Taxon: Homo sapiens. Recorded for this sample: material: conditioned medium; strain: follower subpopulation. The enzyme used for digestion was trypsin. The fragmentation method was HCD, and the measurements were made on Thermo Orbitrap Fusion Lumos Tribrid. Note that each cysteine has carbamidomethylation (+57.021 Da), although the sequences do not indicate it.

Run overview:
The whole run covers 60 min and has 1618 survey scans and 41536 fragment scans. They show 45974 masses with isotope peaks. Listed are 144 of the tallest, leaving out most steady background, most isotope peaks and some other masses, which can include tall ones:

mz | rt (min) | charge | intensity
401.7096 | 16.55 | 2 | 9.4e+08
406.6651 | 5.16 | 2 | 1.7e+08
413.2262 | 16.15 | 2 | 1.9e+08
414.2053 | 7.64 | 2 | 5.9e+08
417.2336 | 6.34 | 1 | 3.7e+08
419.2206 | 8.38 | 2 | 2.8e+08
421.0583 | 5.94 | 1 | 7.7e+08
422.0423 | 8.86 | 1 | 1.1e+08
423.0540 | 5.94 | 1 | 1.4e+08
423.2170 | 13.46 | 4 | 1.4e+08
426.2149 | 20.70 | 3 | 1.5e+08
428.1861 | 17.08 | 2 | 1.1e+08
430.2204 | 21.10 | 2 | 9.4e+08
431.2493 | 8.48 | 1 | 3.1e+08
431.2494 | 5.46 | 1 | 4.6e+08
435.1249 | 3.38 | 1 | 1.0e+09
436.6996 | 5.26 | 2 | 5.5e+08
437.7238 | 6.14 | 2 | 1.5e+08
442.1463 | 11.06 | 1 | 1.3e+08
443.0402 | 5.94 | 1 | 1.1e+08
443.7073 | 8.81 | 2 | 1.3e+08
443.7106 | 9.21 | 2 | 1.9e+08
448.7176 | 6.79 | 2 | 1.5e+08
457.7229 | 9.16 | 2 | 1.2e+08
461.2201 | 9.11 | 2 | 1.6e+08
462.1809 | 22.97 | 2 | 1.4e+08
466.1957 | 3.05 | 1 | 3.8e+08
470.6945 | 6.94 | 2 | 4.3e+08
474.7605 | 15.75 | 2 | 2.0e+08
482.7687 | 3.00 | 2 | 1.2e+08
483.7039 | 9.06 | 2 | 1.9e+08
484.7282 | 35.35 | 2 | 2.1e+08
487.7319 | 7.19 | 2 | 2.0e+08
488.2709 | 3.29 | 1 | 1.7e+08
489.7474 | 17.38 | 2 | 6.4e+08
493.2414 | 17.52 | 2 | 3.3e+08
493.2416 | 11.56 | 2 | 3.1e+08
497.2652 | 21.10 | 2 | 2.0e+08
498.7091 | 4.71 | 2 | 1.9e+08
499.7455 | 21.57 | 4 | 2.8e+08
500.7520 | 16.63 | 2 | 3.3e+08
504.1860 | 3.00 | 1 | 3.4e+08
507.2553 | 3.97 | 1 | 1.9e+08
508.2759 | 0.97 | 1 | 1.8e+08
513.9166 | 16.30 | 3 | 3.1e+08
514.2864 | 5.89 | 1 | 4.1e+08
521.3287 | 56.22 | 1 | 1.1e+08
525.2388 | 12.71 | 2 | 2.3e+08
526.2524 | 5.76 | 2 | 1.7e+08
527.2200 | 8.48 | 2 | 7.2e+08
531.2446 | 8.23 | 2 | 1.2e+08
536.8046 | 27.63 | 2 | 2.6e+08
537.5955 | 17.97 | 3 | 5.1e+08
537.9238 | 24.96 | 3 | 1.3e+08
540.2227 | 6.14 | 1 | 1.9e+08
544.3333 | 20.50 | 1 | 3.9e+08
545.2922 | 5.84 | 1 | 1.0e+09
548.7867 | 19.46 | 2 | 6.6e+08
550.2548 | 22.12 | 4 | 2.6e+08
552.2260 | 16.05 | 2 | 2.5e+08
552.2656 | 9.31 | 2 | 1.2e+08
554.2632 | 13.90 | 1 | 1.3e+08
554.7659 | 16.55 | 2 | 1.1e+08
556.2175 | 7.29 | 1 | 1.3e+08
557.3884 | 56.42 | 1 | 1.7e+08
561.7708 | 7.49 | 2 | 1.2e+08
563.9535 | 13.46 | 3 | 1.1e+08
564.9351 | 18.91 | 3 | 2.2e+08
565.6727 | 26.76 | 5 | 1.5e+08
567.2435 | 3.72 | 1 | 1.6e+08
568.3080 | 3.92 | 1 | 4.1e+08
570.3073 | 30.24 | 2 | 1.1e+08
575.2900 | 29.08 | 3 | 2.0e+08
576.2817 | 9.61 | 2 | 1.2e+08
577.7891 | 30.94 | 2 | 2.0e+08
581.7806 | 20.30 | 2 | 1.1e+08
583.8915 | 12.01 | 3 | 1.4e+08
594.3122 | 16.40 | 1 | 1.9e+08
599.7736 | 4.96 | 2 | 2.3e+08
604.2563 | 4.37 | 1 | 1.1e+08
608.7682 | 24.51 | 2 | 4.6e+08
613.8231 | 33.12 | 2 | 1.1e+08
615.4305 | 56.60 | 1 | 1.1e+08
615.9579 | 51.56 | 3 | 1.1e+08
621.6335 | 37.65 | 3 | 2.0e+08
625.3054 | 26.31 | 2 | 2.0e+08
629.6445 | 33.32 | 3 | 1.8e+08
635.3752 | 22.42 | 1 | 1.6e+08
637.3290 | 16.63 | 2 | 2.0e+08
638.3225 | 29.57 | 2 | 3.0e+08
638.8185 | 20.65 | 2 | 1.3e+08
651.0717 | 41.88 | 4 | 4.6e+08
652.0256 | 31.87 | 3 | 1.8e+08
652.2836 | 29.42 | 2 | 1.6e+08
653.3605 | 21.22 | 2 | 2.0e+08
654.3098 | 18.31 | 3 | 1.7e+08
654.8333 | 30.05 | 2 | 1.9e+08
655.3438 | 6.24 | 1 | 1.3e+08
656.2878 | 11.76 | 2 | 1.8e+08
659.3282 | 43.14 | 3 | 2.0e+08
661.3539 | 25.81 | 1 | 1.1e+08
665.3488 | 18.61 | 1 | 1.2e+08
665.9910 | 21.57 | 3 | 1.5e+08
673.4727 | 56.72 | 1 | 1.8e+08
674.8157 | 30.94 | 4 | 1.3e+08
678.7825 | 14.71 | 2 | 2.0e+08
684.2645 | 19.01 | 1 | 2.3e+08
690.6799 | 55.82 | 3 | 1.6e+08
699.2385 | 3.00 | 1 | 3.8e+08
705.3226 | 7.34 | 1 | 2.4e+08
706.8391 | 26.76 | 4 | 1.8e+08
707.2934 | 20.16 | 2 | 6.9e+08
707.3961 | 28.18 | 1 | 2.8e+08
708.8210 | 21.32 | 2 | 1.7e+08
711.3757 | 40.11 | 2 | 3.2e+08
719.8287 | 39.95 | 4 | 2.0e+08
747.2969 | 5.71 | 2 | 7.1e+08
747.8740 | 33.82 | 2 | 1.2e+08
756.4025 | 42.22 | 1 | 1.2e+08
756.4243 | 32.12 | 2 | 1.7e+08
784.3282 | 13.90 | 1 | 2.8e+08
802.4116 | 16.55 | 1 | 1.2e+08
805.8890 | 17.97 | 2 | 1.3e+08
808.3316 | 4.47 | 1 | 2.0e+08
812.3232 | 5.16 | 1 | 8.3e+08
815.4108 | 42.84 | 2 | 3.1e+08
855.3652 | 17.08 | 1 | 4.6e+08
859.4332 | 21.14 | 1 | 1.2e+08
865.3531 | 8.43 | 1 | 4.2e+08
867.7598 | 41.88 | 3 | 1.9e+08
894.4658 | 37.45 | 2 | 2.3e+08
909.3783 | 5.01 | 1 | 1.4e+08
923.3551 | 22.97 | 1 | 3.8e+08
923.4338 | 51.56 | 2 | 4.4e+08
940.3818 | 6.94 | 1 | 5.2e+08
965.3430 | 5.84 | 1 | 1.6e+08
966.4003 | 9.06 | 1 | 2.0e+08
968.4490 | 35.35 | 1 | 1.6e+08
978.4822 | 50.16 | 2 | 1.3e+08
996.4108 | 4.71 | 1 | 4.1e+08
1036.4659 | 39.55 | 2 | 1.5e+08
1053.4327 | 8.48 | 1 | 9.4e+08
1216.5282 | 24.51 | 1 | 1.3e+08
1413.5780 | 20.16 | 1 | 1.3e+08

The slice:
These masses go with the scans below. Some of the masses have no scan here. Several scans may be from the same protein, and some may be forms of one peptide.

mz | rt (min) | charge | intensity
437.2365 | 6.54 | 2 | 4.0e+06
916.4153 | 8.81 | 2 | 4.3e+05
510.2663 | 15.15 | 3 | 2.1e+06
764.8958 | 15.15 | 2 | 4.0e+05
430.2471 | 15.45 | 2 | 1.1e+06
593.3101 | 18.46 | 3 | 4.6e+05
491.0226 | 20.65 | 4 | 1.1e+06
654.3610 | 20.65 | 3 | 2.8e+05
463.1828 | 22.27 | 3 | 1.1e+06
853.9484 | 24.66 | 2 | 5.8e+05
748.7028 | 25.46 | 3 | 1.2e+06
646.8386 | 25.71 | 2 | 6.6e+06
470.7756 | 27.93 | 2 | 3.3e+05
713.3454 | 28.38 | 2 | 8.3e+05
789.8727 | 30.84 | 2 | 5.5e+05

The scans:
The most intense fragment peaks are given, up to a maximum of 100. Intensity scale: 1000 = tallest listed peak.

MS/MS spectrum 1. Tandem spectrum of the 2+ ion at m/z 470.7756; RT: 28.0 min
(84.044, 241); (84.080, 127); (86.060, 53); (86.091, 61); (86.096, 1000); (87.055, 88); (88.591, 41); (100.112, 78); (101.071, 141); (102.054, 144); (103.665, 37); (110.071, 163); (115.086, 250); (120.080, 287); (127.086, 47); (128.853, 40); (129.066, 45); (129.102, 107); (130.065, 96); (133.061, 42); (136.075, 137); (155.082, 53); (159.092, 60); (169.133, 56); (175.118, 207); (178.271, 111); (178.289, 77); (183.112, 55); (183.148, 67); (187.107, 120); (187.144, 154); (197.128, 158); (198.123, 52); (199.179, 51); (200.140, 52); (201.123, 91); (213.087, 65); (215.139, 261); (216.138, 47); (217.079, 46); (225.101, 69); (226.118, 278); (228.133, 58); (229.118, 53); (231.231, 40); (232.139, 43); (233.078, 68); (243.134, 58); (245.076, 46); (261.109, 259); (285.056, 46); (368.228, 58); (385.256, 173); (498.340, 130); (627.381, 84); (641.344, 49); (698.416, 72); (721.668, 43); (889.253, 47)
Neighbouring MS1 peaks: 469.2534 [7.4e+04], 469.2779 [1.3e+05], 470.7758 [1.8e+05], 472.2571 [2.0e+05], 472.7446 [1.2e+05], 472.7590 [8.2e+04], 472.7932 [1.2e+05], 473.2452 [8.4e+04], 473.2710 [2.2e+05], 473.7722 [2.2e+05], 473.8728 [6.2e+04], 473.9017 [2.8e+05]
Peak labels: {"y1": 175.118, "y3": 385.256, "y4": 498.340, "y5": 627.381, "y6": 698.416, "b2": 243.134, "y3-NH3": 368.228, "a1": 102.054, "a2": 215.139, "imm E-H2O": 84.044, "imm L/I": 86.096}
Peptide matches:
- ELAELPLR	fairly confident, 85%
Source protein: Vacuolar protein sorting-associated protein 35 (VPS35, Q96QK1)

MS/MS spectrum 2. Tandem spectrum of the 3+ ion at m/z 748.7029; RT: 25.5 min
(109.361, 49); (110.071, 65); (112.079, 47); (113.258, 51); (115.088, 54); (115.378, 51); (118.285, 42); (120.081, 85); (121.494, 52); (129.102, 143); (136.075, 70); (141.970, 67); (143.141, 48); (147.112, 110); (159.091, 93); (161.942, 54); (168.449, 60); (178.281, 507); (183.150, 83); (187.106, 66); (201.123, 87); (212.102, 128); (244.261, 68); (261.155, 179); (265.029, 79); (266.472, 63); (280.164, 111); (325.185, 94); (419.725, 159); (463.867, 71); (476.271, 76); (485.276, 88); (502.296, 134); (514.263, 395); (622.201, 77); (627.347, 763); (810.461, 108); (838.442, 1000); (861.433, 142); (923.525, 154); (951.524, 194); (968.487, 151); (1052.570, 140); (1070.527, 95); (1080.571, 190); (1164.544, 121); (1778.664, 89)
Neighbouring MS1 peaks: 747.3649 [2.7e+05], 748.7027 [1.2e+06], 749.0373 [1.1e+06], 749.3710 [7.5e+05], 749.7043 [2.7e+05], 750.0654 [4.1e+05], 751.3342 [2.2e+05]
Peak labels: {"y1": 147.112, "y2": 261.155, "y4": 502.296, "y7": 861.433, "y10": 1164.544, "b4": 514.263, "b5": 627.347, "b7": 838.442, "b7++": 419.725, "b8": 951.524, "b8++": 476.271, "b9": 1080.571, "y1-H2O": 129.102, "y4-NH3": 485.276, "a9": 1052.570, "internal-PN": 212.102, "internal-LPN": 325.185}
Peptide matches:
- IREDLPNLESSEETEQINK	confident, 99%
Source protein: Vacuolar protein sorting-associated protein 35 (VPS35, Q96QK1)

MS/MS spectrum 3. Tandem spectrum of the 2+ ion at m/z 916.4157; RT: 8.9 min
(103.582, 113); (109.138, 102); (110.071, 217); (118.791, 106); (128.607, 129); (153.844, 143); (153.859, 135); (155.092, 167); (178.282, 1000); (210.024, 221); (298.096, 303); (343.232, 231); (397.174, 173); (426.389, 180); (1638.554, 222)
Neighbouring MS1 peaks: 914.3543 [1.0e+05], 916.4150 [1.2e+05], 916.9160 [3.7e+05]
Peak labels: {"y3": 343.232, "b2": 298.096, "imm H": 110.071}
Peptide matches:
- HCVATVCGQTCTNPVK	tentative, 60%
Source protein: Cysteine-rich motor neuron 1 protein (CRIM1, Q9NZV1), if the peptide is right

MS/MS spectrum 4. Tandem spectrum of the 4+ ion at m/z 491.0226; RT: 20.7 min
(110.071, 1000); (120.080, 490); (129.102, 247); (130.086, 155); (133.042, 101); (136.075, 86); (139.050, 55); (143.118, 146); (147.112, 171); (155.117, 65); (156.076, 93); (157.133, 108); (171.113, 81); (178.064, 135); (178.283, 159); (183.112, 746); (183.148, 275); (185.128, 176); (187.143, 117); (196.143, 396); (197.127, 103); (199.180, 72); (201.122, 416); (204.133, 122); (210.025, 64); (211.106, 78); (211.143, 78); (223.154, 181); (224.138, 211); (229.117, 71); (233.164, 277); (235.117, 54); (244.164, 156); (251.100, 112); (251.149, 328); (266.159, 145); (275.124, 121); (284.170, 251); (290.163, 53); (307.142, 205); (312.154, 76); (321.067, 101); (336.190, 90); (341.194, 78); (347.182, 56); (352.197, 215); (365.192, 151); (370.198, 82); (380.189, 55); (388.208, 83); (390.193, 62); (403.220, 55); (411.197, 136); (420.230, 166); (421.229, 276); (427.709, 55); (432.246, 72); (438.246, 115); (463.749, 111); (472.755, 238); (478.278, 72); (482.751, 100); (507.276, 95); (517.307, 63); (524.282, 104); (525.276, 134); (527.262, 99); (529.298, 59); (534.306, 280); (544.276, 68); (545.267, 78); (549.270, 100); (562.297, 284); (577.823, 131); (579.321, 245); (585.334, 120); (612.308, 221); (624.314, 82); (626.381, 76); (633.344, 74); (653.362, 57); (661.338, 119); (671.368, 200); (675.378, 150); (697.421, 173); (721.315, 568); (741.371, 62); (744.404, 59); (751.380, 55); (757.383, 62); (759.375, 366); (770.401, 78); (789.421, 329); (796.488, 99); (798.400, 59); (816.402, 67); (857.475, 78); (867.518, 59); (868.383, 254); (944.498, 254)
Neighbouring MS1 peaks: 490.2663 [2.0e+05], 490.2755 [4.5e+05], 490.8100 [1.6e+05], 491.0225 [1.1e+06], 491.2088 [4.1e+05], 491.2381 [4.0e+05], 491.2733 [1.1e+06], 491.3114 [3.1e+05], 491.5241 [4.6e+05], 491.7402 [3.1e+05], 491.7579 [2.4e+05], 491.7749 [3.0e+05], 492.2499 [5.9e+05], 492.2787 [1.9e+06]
Peak labels: {"y1": 147.112, "y2": 284.170, "y3": 421.229, "y4": 534.306, "y5": 671.368, "y5++": 336.190, "y7": 857.475, "y8": 944.498, "y8++": 472.755, "y9++": 529.298, "y10++": 577.823, "b2": 229.117, "y1-H2O": 129.102, "y1-NH3": 130.086, "y2-H2O": 266.159, "y3-H2O": 403.220, "y7-H2O++": 420.230, "y8-H2O++": 463.749, "b2-H2O": 211.106, "b3-H2O": 312.154, "b5-H2O": 562.297, "b6-H2O": 675.378, "b7-H2O": 789.421, "a2": 201.122, "internal-TLH": 352.197, "internal-HLN": 365.192, "internal-HIH": 388.208, "internal-SSVH": 411.197, "internal-LHLN": 478.278, "imm H": 110.071}
Peptide matches:
- EVTLHLNPISSVHIHHK	confident, 99%
Source protein: Transforming growth factor beta receptor type 3 (TGFBR3, Q03167)

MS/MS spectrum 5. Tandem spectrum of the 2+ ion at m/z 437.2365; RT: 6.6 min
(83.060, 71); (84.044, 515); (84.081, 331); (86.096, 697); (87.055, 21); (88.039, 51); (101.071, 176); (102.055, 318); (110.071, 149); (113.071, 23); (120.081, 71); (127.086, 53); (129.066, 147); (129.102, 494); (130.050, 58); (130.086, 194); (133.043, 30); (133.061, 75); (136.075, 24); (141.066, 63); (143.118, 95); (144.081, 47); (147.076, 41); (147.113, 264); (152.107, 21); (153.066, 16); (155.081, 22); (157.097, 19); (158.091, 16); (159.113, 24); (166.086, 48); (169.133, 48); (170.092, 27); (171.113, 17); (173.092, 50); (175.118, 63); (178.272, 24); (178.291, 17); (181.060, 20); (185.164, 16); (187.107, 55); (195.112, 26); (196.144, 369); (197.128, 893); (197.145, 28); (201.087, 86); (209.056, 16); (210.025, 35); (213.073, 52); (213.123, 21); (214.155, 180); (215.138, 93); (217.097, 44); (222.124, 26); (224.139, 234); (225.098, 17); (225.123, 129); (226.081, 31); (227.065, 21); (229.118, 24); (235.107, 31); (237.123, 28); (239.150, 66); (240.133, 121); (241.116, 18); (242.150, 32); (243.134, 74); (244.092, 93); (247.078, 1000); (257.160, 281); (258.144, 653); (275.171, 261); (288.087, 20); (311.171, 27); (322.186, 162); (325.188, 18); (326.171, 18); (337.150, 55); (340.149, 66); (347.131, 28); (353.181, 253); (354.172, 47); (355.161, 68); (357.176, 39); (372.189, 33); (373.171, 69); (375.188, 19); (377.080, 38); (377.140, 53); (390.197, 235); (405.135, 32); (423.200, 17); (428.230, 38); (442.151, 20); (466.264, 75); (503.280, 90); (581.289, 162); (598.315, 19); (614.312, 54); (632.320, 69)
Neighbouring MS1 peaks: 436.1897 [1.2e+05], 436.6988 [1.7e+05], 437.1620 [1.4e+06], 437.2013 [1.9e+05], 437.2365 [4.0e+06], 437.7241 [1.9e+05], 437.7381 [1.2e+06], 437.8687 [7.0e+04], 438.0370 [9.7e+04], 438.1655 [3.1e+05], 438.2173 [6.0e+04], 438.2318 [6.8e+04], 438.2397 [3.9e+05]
Peak labels: {"y1": 147.113, "y2": 275.171, "y3": 390.197, "y4": 503.280, "y5": 632.320, "b2": 242.150, "y1-H2O": 129.102, "y1-NH3": 130.086, "y2-H2O": 257.160, "y2-NH3": 258.144, "y3-H2O": 372.189, "y3-NH3": 373.171, "y5-H2O": 614.312, "b2-H2O": 224.139, "b2-NH3": 225.123, "b3-H2O": 353.181, "b4-H2O": 466.264, "b5-H2O": 581.289, "a1": 101.071, "a2": 214.155, "precursor-H2O++": 428.230, "internal-IDQ": 357.176, "imm E-H2O": 84.044, "imm K-NH3": 84.081, "imm L/I": 86.096, "imm D": 88.039, "imm E": 102.055}
Peptide matches:
- QLEIDQK	confident, 99%
Source protein: Nuclear migration protein nudC (NUDC, Q9Y266)

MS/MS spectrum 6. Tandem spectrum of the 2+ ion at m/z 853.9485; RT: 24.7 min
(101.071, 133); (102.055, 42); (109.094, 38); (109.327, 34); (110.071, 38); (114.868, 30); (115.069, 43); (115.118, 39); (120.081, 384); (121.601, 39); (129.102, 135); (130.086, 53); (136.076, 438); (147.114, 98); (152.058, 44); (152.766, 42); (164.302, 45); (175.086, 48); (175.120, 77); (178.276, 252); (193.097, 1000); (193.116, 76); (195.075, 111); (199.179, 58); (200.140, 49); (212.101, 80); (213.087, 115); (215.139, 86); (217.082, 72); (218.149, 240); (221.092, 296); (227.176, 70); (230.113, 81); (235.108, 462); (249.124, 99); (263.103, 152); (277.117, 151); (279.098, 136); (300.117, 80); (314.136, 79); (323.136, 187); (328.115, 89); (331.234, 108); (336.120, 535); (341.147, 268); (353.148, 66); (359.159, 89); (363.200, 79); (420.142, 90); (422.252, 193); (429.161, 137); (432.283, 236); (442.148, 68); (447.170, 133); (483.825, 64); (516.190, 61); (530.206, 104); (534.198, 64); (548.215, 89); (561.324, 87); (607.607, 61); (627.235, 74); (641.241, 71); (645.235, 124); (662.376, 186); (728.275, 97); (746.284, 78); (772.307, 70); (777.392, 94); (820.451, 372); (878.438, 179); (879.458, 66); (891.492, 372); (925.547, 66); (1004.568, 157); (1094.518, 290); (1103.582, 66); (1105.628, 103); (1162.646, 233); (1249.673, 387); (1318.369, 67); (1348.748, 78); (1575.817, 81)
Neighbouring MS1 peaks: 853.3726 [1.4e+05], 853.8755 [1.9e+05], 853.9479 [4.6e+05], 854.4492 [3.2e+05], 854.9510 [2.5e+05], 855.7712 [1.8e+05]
Peak labels: {"y1": 175.120, "y3": 363.200, "y6": 662.376, "y8": 820.451, "y9": 891.492, "y10": 1004.568, "y11": 1105.628, "y12": 1162.646, "y13": 1249.673, "y14": 1348.748, "b3": 359.159, "b2-H2O": 213.087, "b3-H2O": 341.147, "a1": 102.055, "internal-AGT-H2O": 212.101, "internal-AGT": 230.113, "imm Q": 101.071}
Peptide matches:
- ETQVSGTLAGTVTVTSR	confident, 99%
Source protein: Nectin-2 (NECTIN2, Q92692)

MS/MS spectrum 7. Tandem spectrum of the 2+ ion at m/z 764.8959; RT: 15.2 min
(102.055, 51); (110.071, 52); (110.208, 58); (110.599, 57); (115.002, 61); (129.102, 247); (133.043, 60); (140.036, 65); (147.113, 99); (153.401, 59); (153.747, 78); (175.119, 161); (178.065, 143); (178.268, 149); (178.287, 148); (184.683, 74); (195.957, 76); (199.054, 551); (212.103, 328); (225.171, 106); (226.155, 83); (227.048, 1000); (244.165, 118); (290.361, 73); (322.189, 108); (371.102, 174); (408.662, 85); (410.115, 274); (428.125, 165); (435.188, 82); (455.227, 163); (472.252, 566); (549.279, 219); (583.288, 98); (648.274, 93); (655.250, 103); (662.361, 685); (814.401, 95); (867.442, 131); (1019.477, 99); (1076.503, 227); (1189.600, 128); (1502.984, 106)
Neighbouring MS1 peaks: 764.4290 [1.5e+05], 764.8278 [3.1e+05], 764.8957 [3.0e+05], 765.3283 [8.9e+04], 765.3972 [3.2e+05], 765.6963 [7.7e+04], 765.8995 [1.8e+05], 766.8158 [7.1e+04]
Peak labels: {"y1": 175.119, "y4": 549.279, "y5": 662.361, "y9": 1019.477, "y10": 1076.503, "y11": 1189.600, "b2": 226.155, "b9": 867.442, "b3-H2O": 322.189}
Peptide matches:
- KPNLGNGADLPNYR	confident, 99%
Source protein: Nuclear migration protein nudC (NUDC, Q9Y266)

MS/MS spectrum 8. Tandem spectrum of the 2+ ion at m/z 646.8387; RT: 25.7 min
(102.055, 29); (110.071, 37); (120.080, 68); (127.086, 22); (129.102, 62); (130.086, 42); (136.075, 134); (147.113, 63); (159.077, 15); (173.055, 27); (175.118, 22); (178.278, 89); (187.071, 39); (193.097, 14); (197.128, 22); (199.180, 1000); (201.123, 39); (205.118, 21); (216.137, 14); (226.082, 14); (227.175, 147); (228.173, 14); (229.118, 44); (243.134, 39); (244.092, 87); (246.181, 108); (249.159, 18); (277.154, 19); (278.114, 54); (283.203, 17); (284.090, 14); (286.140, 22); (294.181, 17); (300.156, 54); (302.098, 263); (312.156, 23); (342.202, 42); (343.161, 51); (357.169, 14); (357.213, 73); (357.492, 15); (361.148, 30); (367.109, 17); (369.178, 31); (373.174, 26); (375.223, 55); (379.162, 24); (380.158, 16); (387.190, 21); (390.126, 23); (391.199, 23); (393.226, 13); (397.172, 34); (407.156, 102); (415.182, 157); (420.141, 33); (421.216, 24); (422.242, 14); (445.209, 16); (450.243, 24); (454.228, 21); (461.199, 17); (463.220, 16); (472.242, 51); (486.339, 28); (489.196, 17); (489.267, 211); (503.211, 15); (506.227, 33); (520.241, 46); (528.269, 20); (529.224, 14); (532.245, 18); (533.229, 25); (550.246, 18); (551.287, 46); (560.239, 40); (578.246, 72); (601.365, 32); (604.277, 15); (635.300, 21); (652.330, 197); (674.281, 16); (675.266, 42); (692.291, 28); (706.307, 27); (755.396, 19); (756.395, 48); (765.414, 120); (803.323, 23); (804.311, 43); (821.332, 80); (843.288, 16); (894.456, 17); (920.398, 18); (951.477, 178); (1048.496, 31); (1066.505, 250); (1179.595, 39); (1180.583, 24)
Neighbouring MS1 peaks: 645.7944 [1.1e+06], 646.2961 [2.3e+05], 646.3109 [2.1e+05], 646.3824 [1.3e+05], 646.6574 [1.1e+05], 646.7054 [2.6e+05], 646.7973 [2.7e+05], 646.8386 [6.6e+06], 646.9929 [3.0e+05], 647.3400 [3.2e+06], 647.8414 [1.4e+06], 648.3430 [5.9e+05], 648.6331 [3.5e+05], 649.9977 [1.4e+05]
Peak labels: {"y1": 147.113, "y2": 246.181, "y3": 375.223, "y4": 489.267, "y5": 652.330, "y6": 765.414, "y7": 894.456, "y8": 951.477, "y9": 1066.505, "y10": 1179.595, "b2": 227.175, "b3": 342.202, "b5": 528.269, "y1-H2O": 129.102, "y1-NH3": 130.086, "y3-H2O": 357.213, "y4-NH3": 472.242, "y5-NH3": 635.300, "y9-H2O": 1048.496, "a2": 199.180, "internal-GE-CO": 159.077, "internal-DG": 173.055, "internal-GE": 187.071, "internal-ID-CO": 201.123, "internal-NE-H2O": 226.082, "internal-ID": 229.118, "internal-EL": 243.134, "internal-NE": 244.092, "internal-LY-CO": 249.159, "internal-LY": 277.154, "internal-YN": 278.114, "internal-DGE-H2O": 284.090, "internal-IDG": 286.140, "internal-GEL": 300.156, "internal-DGE": 302.098, "internal-NEV": 343.161, "internal-LYN": 391.199, "internal-YNE": 407.156, "internal-IDGE": 415.182, "internal-GELY": 463.220, "internal-YNEV": 506.227, "internal-ELYN": 520.241, "imm E": 102.055, "imm Y": 136.075}
Peptide matches:
- IIDGELYNEVK	confident, 99%
Source protein: Nuclear migration protein nudC (NUDC, Q9Y266)

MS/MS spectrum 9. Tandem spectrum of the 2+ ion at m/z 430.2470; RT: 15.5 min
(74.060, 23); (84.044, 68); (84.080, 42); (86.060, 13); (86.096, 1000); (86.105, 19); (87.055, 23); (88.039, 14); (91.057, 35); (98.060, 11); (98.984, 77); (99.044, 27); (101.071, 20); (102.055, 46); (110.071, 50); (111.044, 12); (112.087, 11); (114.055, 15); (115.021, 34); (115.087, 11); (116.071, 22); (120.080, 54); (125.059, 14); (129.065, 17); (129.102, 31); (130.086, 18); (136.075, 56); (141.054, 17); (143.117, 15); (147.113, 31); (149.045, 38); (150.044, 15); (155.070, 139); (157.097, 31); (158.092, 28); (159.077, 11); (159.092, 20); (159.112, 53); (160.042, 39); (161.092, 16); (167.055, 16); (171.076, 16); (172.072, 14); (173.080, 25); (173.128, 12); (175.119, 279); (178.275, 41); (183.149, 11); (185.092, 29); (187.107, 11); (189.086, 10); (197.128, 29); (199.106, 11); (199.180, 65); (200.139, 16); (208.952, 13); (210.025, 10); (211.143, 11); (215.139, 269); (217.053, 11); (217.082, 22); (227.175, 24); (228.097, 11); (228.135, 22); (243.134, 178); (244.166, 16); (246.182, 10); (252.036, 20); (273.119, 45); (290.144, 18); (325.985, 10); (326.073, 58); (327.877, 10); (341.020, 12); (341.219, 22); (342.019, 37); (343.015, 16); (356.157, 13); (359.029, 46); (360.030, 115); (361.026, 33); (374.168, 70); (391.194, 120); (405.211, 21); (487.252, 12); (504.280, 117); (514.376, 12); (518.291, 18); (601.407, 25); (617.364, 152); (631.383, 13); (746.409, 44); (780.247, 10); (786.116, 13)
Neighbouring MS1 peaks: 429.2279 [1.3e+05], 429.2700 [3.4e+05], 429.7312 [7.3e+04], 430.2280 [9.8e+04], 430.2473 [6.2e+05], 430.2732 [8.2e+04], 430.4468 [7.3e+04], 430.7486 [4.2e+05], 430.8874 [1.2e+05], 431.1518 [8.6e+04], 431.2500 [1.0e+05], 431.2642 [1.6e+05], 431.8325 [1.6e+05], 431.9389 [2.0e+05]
Peak labels: {"y1": 175.119, "y2": 290.144, "y3": 391.194, "y4": 504.280, "y5": 617.364, "y6": 746.409, "b2": 243.134, "y1-NH3": 158.092, "y2-NH3": 273.119, "y3-NH3": 374.168, "y4-NH3": 487.252, "a2": 215.139, "internal-TD-CO": 189.086, "internal-II-CO": 199.180, "internal-TD": 217.082, "internal-II": 227.175, "imm T": 74.060, "imm E-H2O": 84.044, "imm L/I": 86.096, "imm D": 88.039, "imm E": 102.055, "imm R-NH3": 112.087}
Peptide matches:
- IEIITDR	confident, 99%
Source protein: Heterogeneous nuclear ribonucleoproteins A2/B1 (HNRNPA2B1, P22626) (or a close relative)

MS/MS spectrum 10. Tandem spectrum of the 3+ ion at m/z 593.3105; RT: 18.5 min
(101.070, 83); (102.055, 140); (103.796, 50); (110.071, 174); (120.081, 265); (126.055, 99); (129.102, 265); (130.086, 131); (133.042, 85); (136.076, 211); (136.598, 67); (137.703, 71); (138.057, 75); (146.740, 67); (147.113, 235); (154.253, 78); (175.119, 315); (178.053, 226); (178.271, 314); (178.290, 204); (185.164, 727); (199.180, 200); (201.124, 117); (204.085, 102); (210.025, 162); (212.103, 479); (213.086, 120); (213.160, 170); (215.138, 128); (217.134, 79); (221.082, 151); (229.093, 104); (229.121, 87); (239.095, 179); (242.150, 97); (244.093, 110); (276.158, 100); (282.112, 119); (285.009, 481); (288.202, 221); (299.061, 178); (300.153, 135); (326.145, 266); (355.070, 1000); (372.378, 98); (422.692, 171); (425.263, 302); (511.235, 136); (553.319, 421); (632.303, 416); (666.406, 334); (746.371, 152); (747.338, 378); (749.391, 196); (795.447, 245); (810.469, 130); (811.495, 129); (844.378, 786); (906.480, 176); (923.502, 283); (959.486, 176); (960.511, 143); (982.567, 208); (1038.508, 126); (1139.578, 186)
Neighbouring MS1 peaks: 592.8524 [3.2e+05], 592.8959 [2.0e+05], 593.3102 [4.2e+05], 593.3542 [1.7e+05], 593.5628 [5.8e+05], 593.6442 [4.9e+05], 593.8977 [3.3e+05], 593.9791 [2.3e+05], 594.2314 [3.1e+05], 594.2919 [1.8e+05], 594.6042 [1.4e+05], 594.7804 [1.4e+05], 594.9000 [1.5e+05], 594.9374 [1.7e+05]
Peak labels: {"y1": 175.119, "y2": 288.202, "y3": 425.263, "y4": 553.319, "y5": 666.406, "y6": 795.447, "y7": 923.502, "y9": 1139.578, "b2": 213.160, "y7-NH3": 906.480, "a2": 185.164, "internal-PNN": 326.145, "imm Q": 101.070, "imm E": 102.055, "imm H": 110.071}
Peptide matches:
- LVPNNTTDQELQHIR	confident, 99%
Source protein: Eukaryotic translation initiation factor 6 (EIF6, P56537)

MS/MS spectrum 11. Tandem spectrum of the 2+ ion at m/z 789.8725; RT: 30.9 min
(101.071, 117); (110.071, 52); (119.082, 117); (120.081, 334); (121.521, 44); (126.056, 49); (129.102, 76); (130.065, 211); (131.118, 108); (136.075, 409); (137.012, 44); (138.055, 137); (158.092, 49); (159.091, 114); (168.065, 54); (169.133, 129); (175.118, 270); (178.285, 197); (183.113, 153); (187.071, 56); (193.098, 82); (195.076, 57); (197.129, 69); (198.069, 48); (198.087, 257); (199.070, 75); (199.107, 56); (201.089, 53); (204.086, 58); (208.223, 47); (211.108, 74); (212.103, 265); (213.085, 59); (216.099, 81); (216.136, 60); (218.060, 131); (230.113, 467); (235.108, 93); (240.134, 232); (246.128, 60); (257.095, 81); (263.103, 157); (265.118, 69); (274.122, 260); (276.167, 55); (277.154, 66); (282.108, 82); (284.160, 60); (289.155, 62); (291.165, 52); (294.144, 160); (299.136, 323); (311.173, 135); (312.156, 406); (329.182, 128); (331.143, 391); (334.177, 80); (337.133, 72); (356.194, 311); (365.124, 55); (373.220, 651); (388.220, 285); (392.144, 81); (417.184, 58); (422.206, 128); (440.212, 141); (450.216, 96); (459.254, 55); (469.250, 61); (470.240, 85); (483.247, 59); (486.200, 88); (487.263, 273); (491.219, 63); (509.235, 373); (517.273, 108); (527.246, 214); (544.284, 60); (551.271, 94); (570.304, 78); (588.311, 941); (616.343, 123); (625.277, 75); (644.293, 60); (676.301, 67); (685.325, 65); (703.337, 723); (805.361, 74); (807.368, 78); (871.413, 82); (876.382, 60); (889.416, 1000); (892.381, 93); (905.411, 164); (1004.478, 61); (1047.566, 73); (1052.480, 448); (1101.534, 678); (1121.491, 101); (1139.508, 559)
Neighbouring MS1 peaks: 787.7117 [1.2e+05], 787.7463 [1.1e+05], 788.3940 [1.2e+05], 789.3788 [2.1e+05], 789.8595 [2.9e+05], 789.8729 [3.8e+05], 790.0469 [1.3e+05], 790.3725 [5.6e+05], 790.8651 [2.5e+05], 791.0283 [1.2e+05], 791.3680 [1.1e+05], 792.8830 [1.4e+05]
Peak labels: {"y1": 175.118, "y3": 373.220, "y5": 517.273, "y6": 616.343, "y8": 905.411, "y9": 1004.478, "y10": 1101.534, "y10++": 551.271, "b2": 274.122, "b3": 331.143, "y1-NH3": 158.092, "y3-NH3": 356.194, "a2": 246.128, "internal-CGF": 365.124, "internal-PVCE": 486.200, "imm F": 120.081}
Peptide matches:
- LCGFPVCEVGSTPR	fairly confident, 95%
Source protein: Cysteine-rich motor neuron 1 protein (CRIM1, Q9NZV1)

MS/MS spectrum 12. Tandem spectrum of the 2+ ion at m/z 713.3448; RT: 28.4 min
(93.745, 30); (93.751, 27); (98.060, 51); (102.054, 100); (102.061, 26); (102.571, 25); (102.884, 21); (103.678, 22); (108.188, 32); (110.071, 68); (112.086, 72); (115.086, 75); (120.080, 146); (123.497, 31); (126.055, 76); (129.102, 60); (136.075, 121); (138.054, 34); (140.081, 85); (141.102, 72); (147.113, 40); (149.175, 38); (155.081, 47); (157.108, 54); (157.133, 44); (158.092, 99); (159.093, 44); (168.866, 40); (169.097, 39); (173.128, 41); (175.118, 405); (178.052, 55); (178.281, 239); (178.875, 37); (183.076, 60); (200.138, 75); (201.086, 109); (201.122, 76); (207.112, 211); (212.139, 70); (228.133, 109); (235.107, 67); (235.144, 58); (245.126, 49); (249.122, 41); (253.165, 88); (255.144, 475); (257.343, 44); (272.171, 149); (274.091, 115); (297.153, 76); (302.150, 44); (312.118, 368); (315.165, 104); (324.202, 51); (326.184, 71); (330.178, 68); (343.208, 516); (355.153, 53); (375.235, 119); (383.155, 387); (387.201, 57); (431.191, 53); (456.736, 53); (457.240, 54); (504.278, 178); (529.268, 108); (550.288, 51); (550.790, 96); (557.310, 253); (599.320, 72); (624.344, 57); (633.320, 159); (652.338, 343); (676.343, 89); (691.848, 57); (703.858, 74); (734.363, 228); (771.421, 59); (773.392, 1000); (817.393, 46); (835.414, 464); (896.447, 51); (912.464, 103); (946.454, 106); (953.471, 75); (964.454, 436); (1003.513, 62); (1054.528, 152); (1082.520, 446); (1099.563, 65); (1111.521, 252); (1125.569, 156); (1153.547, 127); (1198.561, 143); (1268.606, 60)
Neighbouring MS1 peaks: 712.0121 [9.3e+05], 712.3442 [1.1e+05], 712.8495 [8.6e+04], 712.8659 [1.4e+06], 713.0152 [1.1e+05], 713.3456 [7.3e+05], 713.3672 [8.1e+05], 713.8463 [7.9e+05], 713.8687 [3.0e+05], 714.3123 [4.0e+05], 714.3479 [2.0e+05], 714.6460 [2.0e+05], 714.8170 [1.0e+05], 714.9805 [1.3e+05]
Peak labels: {"y1": 175.118, "y3": 375.235, "y4": 504.278, "y5": 633.320, "y6": 734.363, "y7": 835.414, "y8": 964.454, "y9": 1111.521, "y10": 1198.561, "b3": 228.133, "b4": 315.165, "y1-H2O": 157.108, "y1-NH3": 158.092, "y7-H2O": 817.393, "y8-H2O": 946.454, "b4-H2O": 297.153, "a3": 200.138, "imm E": 102.054, "imm R-NH3": 112.086, "imm F": 120.080}
Peptide matches:
- GGLSFETTEESLR	confident, 99%
Source protein: Heterogeneous nuclear ribonucleoproteins A2/B1 (HNRNPA2B1, P22626)

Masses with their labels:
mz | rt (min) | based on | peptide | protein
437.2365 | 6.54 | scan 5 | QLEIDQK | NUDC
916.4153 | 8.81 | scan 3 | HCVATVCGQTCTNPVK (uncertain) | CRIM1, if the peptide is right
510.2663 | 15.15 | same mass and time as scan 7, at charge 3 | KPNLGNGADLPNYR | NUDC
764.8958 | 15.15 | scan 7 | KPNLGNGADLPNYR | NUDC
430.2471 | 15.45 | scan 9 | IEIITDR | HNRNPA2B1 (or a close relative)
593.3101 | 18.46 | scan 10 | LVPNNTTDQELQHIR | EIF6
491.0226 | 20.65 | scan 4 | EVTLHLNPISSVHIHHK | TGFBR3
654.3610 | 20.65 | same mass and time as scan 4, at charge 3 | EVTLHLNPISSVHIHHK | TGFBR3
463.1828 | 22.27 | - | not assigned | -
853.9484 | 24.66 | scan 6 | ETQVSGTLAGTVTVTSR | NECTIN2
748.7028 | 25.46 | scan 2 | IREDLPNLESSEETEQINK | VPS35
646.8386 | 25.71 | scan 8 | IIDGELYNEVK | NUDC
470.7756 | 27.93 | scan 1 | ELAELPLR | VPS35
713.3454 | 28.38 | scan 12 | GGLSFETTEESLR | HNRNPA2B1
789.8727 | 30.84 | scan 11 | LCGFPVCEVGSTPR | CRIM1

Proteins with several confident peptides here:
- Scans 1 and 2: 2 peptides of Vacuolar protein sorting-associated protein 35 (VPS35, Q96QK1). These scans cover residues 575-582 and 750-768 of its 796 residues.
- Scans 5, 7 and 8: 3 peptides of Nuclear migration protein nudC (NUDC, Q9Y266). These scans cover residues 116-122, 160-173 and 217-227 of its 331 residues.
- Scans 9 and 12: 2 peptides of Heterogeneous nuclear ribonucleoproteins A2/B1 (HNRNPA2B1, P22626). These scans cover residues 26-38 and 141-147 of its 353 residues. 1 of the peptides could also come from a close relative.